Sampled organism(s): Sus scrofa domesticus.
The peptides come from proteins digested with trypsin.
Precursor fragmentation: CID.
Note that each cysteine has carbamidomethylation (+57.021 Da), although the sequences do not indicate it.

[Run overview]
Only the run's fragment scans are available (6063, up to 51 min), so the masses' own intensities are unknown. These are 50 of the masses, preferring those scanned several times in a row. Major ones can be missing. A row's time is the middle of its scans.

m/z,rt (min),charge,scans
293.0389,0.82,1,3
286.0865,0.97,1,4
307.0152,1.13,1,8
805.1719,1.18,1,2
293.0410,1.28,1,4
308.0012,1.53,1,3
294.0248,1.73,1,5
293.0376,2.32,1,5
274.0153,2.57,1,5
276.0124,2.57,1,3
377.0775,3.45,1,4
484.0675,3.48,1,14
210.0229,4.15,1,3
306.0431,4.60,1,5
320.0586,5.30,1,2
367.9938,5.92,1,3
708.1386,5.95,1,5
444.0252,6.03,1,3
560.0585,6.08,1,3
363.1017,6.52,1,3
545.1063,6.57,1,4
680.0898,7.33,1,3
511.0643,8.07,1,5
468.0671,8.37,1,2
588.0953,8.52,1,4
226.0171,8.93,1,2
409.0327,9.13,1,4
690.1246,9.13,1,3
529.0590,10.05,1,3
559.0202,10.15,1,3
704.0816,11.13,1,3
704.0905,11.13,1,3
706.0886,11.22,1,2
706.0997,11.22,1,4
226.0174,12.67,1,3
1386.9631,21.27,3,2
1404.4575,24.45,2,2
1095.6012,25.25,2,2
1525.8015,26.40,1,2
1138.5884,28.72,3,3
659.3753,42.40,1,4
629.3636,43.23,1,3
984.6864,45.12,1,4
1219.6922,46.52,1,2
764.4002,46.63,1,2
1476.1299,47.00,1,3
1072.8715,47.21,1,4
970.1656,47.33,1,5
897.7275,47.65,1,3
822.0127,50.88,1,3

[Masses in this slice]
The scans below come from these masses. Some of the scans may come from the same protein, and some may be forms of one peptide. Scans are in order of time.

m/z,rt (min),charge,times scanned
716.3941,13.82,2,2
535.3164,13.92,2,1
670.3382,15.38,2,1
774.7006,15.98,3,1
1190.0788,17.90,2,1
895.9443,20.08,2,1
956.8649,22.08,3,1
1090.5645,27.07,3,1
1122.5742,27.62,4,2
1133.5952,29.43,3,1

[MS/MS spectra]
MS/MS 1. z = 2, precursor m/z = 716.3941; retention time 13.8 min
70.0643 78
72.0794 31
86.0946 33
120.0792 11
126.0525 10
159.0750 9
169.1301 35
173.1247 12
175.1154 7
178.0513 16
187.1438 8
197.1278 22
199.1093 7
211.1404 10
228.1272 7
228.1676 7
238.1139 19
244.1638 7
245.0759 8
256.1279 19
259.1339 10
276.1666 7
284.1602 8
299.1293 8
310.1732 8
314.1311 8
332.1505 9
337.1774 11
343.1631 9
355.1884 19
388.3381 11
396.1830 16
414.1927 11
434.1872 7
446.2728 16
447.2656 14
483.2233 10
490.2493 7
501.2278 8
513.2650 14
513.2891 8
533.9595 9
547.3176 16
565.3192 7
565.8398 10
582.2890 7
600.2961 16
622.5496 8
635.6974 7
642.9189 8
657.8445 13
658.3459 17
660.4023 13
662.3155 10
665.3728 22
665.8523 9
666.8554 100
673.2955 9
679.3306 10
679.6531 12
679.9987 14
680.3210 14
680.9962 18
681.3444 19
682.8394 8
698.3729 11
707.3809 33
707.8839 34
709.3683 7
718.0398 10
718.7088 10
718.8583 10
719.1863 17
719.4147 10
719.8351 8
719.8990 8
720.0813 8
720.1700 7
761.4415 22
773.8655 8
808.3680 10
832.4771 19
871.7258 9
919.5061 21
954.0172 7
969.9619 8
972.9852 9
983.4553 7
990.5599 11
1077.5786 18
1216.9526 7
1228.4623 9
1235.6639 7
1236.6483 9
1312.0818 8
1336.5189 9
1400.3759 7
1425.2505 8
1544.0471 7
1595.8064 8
Possible sequences:
1) VPGTSASATLTGLTR | 0.99
Protein: Fibronectin (FN1, A0A8D1VDG8)
Fragment assignments: 70.0643 (imm P) | 72.0794 (imm V) | 86.0946 (imm L/I) | 159.0750 (int GT) | 197.1278 (b2) | 256.1279 (int PGT) | 276.1666 (y2) | 446.2728 (y4) | 501.2278 (int PGTSAS) | 513.2650 (b6) | 547.3176 (y5) | 582.2890 (b7-H2O) | 600.2961 (b7) | 657.8445 (y14-H2O(2+)) | 658.3459 (y14-NH3(2+)) | 660.4023 (y6) | 666.8554 (y14(2+)) | 707.3809 (precursor-H2O(2+)) | 707.8839 (precursor-NH3(2+)) | 761.4415 (y7) | 832.4771 (y8) | 919.5061 (y9) | 990.5599 (y10) | 1077.5786 (y11) | 1235.6639 (y13)

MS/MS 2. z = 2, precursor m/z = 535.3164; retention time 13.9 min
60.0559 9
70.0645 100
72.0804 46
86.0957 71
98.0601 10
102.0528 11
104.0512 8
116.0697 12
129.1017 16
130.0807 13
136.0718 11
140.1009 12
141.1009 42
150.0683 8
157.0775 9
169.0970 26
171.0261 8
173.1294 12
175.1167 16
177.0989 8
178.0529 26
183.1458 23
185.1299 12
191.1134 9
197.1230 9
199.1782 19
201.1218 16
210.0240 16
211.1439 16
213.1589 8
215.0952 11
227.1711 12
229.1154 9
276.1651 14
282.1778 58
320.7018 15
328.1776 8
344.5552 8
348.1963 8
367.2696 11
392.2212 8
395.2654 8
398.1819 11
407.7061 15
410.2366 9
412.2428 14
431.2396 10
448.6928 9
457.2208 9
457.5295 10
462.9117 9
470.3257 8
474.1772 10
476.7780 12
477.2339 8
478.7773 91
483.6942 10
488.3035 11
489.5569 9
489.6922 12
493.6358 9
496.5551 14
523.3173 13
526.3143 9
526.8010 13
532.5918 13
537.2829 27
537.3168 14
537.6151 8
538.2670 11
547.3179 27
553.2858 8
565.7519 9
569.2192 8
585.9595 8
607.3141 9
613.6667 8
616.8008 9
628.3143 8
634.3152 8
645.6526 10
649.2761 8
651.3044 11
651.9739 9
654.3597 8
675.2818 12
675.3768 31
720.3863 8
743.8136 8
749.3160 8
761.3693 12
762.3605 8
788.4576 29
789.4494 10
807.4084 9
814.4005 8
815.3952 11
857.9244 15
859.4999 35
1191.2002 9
Possible sequences:
1) LPALQSAITR | 0.99
Protein: aldehyde dehydrogenase [NAD(P)(+)] (A0A480VUJ9)
Fragment assignments: 70.0645 (imm P) | 86.0957 (imm L/I) | 175.1167 (y1) | 183.1458 (a2) | 211.1439 (b2) | 276.1651 (y2) | 282.1778 (b3) | 367.2696 (a4) | 395.2654 (b4) | 410.2366 (int PALQ) | 478.7773 (y9(2+)) | 523.3173 (b5) | 526.3143 (precursor-H2O(2+)) | 526.8010 (precursor-NH3(2+)) | 547.3179 (y5) | 675.3768 (y6) | 788.4576 (y7) | 859.4999 (y8)

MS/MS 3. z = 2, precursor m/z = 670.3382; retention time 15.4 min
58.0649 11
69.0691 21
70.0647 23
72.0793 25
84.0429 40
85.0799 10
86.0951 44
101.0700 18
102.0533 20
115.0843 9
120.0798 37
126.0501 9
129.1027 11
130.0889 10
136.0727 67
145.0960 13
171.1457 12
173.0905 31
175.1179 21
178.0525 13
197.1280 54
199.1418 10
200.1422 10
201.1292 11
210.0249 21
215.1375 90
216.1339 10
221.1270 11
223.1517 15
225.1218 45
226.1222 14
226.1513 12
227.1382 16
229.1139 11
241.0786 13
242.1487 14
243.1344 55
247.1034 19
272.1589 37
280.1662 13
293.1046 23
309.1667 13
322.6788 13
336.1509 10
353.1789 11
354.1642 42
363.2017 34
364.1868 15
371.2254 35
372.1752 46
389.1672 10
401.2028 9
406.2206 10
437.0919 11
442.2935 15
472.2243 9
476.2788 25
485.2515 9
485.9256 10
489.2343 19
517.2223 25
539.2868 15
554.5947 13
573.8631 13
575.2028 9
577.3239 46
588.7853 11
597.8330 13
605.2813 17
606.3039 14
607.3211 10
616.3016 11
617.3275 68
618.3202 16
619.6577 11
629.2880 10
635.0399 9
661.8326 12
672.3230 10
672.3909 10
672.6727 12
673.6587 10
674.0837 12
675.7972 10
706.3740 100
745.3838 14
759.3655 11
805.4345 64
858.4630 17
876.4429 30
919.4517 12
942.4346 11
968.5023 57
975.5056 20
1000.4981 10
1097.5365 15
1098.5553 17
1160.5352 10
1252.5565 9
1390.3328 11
Possible sequences:
1) ELEYVETITSR | 0.99
Protein: BAR/IMD domain-containing adapter protein 2-like 1 (BAIAP2L1, A0A8D1JGT7)
Fragment assignments: 72.0793 (imm V) | 84.0429 (imm E-H2O) | 86.0951 (imm L/I) | 102.0533 (a1) | 136.0727 (imm Y) | 175.1179 (y1) | 215.1375 (a2) | 225.1218 (b2-H2O) | 243.1344 (b2) | 280.1662 (y5-H2O(2+)) | 354.1642 (b3-H2O) | 363.2017 (y3) | 372.1752 (b3) | 476.2788 (y4) | 517.2223 (b4-H2O) | 577.3239 (y5) | 616.3016 (b5-H2O) | 661.8326 (precursor-NH3(2+)) | 706.3740 (y6) | 805.4345 (y7) | 968.5023 (y8) | 1097.5365 (y9)

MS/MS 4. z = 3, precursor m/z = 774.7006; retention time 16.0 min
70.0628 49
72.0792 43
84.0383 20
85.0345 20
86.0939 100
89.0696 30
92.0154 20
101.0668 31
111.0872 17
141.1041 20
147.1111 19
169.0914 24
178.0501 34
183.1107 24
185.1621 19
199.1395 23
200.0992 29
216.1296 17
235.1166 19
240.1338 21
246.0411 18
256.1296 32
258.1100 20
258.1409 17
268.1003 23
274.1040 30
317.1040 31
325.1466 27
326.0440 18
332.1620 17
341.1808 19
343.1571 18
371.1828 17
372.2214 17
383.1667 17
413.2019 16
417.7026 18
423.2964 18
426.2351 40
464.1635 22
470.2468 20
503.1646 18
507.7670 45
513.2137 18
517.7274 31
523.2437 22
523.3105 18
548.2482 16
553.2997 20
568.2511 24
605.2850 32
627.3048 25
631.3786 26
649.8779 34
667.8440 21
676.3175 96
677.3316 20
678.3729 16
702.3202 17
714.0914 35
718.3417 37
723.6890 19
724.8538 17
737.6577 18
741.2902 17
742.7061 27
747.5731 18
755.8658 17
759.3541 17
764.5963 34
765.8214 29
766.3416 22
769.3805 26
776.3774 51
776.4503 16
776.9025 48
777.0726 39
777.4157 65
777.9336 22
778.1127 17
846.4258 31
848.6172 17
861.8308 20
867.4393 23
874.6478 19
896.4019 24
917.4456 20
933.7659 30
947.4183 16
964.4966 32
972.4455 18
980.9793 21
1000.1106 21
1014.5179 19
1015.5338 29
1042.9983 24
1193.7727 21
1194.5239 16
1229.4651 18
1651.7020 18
Possible sequences:
1) ATTSPLVDM[Oxidation]FN[Deamidated]NPAAVAQNSEK | 0.45
2) ATTSPLVDM[Oxidation]FNN[Deamidated]PAAVAQNSEK | 0.10
3) ATTSPLVDM[Oxidation]FNNPAAVAQNSEK via the M+1 peak | 0.10
4) something else | 0.35
The extra dalton could be deamidation or an isotope peak.
Protein: BAR/IMD domain-containing adapter protein 2-like 1 (BAIAP2L1, A0A8D1JGT7), if the peptide is right
Fragment assignments (top candidate): 70.0628 (imm P) | 72.0792 (imm V) | 86.0939 (imm L/I) | 147.1111 (y1) | 240.1338 (int PAA) | 256.1296 (b3-H2O) | 258.1409 (y2-H2O) | 343.1571 (b4-H2O) | 507.7670 (y10(2+)) | 553.2997 (b6-H2O) | 605.2850 (y5) | 676.3175 (y6) | 846.4258 (y8) | 917.4456 (y9) | 972.4455 (y18-H2O(2+)) | 1014.5179 (y10) | 1194.5239 (b11)

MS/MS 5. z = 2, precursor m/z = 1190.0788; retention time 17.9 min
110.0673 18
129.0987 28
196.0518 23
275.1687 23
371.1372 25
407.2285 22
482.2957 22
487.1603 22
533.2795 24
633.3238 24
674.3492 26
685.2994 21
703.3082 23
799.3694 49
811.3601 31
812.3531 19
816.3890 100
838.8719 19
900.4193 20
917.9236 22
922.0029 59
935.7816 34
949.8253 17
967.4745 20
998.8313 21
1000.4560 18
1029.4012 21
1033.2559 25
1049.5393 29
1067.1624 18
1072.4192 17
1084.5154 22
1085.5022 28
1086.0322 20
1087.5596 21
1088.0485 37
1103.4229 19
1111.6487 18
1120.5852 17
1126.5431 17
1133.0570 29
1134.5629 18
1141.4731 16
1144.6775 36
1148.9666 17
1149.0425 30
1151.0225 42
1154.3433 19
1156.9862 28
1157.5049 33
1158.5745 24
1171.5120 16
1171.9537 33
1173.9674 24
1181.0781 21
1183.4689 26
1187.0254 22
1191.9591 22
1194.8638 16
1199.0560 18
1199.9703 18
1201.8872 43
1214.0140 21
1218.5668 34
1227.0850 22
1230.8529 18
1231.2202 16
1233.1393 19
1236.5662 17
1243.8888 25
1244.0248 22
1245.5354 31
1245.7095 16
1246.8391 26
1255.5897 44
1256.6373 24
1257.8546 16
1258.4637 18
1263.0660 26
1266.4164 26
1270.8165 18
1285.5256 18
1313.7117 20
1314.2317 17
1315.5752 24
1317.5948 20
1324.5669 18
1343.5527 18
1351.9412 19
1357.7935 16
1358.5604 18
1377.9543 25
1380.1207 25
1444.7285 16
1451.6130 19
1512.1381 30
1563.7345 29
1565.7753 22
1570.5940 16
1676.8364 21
Possible sequences:
1) NPGM[Oxidation]SSLLPSGAEVLNYSEAAQK | 0.90
Protein: Metalloreductase STEAP4 (STEAP4, F1CNZ4)
Fragment assignments: 275.1687 (y2) | 633.3238 (y6) | 685.2994 (b7-H2O) | 703.3082 (b7) | 799.3694 (b8-NH3) | 816.3890 (b8) | 1000.4560 (b10) | 1084.5154 (y21(2+)) | 1133.0570 (y22(2+)) | 1181.0781 (precursor-H2O(2+)) | 1563.7345 (y15) | 1565.7753 (b16-H2O) | 1676.8364 (y16)

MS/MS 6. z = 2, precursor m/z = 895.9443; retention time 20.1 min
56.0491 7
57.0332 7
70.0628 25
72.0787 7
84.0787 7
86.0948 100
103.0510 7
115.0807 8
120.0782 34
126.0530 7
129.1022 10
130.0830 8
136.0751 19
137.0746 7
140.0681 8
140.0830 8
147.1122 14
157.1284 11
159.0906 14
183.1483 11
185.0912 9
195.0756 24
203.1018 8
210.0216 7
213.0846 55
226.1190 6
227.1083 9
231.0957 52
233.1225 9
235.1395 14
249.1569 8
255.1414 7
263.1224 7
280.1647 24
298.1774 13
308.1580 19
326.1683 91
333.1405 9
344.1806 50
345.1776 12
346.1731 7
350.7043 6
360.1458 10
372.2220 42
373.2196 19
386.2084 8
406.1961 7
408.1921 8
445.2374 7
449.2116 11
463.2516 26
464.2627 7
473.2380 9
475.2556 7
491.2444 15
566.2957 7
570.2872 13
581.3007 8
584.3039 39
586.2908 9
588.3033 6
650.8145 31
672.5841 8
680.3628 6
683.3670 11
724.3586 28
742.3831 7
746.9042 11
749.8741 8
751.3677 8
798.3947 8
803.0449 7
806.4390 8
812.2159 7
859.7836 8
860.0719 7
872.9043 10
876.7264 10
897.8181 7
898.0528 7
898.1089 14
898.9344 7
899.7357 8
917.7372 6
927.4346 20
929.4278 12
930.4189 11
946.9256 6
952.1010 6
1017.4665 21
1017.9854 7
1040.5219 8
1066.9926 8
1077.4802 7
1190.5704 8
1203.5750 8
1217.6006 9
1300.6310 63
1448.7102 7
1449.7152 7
Possible sequences:
1) ETIFPYLEDVPDPQK | 0.99
Protein: CN hydrolase domain-containing protein (VNN2, A0A4X1V8P2)
Fragment assignments: 70.0628 (imm P) | 72.0787 (imm V) | 86.0948 (imm L/I) | 120.0782 (imm F) | 129.1022 (y1-H2O) | 130.0830 (y1-NH3) | 136.0751 (imm Y) | 147.1122 (y1) | 203.1018 (a2) | 213.0846 (b2-H2O) | 226.1190 (int PQ) | 231.0957 (b2) | 326.1683 (b3-H2O) | 344.1806 (b3) | 372.2220 (y3) | 406.1961 (int YLE) | 408.1921 (int FPY) | 463.2516 (a4) | 473.2380 (b4-H2O) | 491.2444 (b4) | 566.2957 (y5-H2O) | 570.2872 (b5-H2O) | 584.3039 (y5) | 588.3033 (b5) | 650.8145 (y11(2+)) | 683.3670 (y6) | 724.3586 (y12(2+)) | 751.3677 (b6) | 798.3947 (y7) | 927.4346 (y8) | 1040.5219 (y9) | 1203.5750 (y10) | 1300.6310 (y11)

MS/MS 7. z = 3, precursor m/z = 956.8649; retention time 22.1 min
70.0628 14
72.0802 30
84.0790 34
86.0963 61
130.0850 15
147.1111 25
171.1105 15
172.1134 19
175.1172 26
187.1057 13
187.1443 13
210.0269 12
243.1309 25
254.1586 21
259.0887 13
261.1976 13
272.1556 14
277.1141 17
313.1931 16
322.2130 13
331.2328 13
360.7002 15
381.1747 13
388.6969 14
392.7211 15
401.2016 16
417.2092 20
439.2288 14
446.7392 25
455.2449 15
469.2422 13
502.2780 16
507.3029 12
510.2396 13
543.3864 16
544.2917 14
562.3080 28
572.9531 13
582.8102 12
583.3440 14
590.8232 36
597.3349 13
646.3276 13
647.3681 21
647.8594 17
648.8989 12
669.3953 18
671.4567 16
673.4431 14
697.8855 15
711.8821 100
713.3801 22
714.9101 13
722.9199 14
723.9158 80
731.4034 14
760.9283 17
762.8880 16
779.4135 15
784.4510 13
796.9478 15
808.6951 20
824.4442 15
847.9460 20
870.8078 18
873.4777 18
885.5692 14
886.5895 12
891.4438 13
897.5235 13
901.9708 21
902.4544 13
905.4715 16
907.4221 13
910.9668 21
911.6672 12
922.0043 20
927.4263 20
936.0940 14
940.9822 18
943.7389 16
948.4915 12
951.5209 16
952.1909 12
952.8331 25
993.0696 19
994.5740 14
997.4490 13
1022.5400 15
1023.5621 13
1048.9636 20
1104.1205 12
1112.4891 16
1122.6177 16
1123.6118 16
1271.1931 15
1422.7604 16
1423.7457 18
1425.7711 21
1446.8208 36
Possible sequences:
1) PRPGVTEATITGLEPATEYTIQVIALK | 0.99
Protein: Fibronectin (FN1, A0A8D1VDG8)
Fragment assignments: 70.0628 (imm P) | 72.0802 (imm V) | 86.0963 (imm L/I) | 130.0850 (y1-NH3) | 147.1111 (y1) | 254.1586 (b2) | 331.2328 (y3) | 401.2016 (int VTEA) | 455.2449 (b9(2+)) | 507.3029 (b5) | 543.3864 (y5) | 562.3080 (b11(2+)) | 590.8232 (b12(2+)) | 647.3681 (b13(2+)) | 671.4567 (y6) | 711.8821 (b14(2+)) | 714.9101 (y13-H2O(2+)) | 723.9158 (y13(2+)) | 873.4777 (y16(2+)) | 885.5692 (y8) | 901.9708 (b18-H2O(2+)) | 902.4544 (b18-NH3(2+)) | 910.9668 (b18(2+)) | 1122.6177 (y21-NH3(2+)) | 1123.6118 (b11) | 1422.7604 (b14) | 1446.8208 (y13)

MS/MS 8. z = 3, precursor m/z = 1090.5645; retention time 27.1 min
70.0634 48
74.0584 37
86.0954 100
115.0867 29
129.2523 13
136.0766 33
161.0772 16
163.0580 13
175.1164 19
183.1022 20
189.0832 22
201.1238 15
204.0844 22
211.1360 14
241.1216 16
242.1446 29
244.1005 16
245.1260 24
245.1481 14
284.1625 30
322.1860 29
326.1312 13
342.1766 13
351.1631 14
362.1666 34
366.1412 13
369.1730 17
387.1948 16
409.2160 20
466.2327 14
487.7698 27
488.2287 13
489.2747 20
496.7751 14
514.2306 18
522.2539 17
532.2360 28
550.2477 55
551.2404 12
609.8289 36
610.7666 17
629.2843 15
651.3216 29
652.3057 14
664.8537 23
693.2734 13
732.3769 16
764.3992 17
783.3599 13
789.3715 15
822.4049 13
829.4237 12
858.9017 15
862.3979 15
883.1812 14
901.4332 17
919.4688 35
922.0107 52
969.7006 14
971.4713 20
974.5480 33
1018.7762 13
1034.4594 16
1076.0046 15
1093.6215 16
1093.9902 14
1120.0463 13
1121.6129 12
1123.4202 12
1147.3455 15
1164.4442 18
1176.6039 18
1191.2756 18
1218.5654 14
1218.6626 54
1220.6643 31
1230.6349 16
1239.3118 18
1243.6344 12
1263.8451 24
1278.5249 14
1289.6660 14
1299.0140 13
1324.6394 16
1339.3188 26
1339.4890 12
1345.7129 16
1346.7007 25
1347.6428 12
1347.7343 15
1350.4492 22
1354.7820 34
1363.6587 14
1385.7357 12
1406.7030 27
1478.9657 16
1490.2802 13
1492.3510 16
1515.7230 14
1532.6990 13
Possible sequences:
1) TSPTYPTAVNWGAYTLSIQPFPILQNSFR | 0.90
Protein: CN hydrolase domain-containing protein (VNN2, A0A4X1V8P2)
Fragment assignments: 70.0634 (imm P) | 74.0584 (a1) | 86.0954 (imm L/I) | 136.0766 (imm Y) | 175.1164 (y1) | 189.0832 (b2) | 322.1860 (y2) | 342.1766 (int PFP) | 362.1666 (int PTY) | 369.1730 (b4-H2O) | 387.1948 (b4) | 409.2160 (y3) | 487.7698 (y8(2+)) | 522.2539 (a5) | 532.2360 (b5-H2O) | 550.2477 (b5) | 609.8289 (y10(2+)) | 629.2843 (b6-H2O) | 651.3216 (y5) | 664.8537 (y11-H2O(2+)) | 764.3992 (y6) | 974.5480 (y8) | 1121.6129 (y9) | 1176.6039 (y20(2+)) | 1218.5654 (b11) | 1218.6626 (y10) | 1346.7007 (y11)

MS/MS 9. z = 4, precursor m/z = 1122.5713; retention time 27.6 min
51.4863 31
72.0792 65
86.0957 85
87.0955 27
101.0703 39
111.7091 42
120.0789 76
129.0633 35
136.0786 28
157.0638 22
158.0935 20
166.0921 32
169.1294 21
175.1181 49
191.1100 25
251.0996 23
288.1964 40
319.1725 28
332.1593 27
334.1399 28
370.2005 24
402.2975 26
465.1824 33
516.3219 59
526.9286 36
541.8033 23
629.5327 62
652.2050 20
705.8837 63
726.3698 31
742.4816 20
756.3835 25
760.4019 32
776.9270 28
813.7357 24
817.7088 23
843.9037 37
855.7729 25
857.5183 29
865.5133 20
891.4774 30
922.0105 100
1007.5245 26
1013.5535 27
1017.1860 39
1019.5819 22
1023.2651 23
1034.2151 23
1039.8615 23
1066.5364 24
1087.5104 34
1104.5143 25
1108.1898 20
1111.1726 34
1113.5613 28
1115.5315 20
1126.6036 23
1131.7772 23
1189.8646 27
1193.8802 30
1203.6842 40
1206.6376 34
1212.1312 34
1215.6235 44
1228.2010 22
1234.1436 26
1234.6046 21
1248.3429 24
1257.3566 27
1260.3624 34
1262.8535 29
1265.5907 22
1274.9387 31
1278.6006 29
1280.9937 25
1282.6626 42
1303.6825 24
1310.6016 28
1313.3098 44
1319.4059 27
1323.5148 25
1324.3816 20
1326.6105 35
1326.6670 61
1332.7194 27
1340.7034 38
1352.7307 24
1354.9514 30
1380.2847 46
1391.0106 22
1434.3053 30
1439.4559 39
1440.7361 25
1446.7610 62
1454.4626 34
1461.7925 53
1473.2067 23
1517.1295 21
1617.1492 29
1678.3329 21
Possible sequences:
1) ELPEHLKPFETLLSQNQGGQAFVVGSQISFADYNLLDLLR | 0.60
2) something else | 0.40
Protein: Glutathione S-transferase P (GSTP1, P80031), if the peptide is right
Fragment assignments: 72.0792 (imm V) | 86.0957 (imm L/I) | 101.0703 (imm Q) | 120.0789 (imm F) | 136.0786 (imm Y) | 158.0935 (y1-NH3) | 175.1181 (y1) | 516.3219 (y4) | 742.4816 (y6) | 776.9270 (y13(2+)) | 1019.5819 (y8) | 1282.6626 (b23(2+)) | 1303.6825 (b11-H2O) | 1352.7307 (y11)

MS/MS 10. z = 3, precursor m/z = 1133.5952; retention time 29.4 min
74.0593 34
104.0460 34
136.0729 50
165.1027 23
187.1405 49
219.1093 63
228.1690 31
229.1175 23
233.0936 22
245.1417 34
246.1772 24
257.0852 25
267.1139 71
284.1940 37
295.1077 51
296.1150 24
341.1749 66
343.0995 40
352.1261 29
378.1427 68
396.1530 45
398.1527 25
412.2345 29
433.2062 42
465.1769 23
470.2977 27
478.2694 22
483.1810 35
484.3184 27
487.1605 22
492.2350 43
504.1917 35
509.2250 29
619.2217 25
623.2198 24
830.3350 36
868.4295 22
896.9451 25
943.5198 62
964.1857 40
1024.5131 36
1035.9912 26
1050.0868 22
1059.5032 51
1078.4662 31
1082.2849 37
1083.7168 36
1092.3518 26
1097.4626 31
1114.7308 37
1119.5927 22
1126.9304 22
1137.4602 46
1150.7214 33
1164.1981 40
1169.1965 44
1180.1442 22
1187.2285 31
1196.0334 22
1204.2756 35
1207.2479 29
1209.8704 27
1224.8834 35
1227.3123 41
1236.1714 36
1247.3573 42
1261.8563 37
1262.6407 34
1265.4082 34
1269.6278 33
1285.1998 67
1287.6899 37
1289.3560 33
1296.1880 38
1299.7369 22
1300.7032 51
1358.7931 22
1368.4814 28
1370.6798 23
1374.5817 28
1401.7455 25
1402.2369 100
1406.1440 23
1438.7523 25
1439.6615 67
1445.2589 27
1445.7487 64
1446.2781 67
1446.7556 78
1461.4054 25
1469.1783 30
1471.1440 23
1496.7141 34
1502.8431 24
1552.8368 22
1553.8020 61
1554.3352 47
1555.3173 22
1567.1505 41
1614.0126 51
Possible sequences:
1) YMTISGFQIEETIDRETSGNLEQLLLAVVK via the M+1 peak | 0.40
2) something else | 0.60
Protein: Annexin (A0A8D0ZKN2), if the peptide is right
Fragment assignments: 74.0593 (y1(2+)) | 136.0729 (imm Y) | 228.1690 (y2-H2O) | 246.1772 (y2) | 267.1139 (a2) | 295.1077 (b2) | 378.1427 (b3-H2O) | 396.1530 (b3) | 1050.0868 (y19(2+)) | 1401.7455 (y25(2+)) | 1402.2369 (y25(2+)+i) | 1445.2589 (y26(2+)) | 1445.7487 (y26(2+)+i) | 1496.7141 (b13-NH3)

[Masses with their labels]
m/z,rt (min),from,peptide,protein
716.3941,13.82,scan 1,VPGTSASATLTGLTR,FN1
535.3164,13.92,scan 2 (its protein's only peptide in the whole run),LPALQSAITR,aldehyde dehydrogenase [NAD(P)(+)] (A0A480VUJ9) (rests on one peptide)
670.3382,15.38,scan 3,ELEYVETITSR,BAIAP2L1
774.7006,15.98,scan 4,ATTSPLVDM[Oxidation]FN[Deamidated]NPAAVAQNSEK (only a guess),"BAIAP2L1, if the peptide is right"
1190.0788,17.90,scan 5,NPGM[Oxidation]SSLLPSGAEVLNYSEAAQK,STEAP4
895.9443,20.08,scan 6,ETIFPYLEDVPDPQK,VNN2
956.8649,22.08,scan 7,PRPGVTEATITGLEPATEYTIQVIALK,FN1
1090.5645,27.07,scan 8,TSPTYPTAVNWGAYTLSIQPFPILQNSFR,VNN2
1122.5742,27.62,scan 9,ELPEHLKPFETLLSQNQGGQAFVVGSQISFADYNLLDLLR (uncertain),"GSTP1, if the peptide is right"
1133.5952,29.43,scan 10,YMTISGFQIEETIDRETSGNLEQLLLAVVK via the M+1 peak (only a guess),"Annexin (A0A8D0ZKN2), if the peptide is right"

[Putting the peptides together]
- Scans 1 and 7: 2 peptides of Fibronectin (FN1, A0A8D1VDG8). These scans cover residues 2043-2069 and 2242-2256 of its 2478 residues.
- Scans 6 and 8: 2 peptides of CN hydrolase domain-containing protein (VNN2, A0A4X1V8P2). These scans cover residues 91-105 and 310-338 of its 521 residues.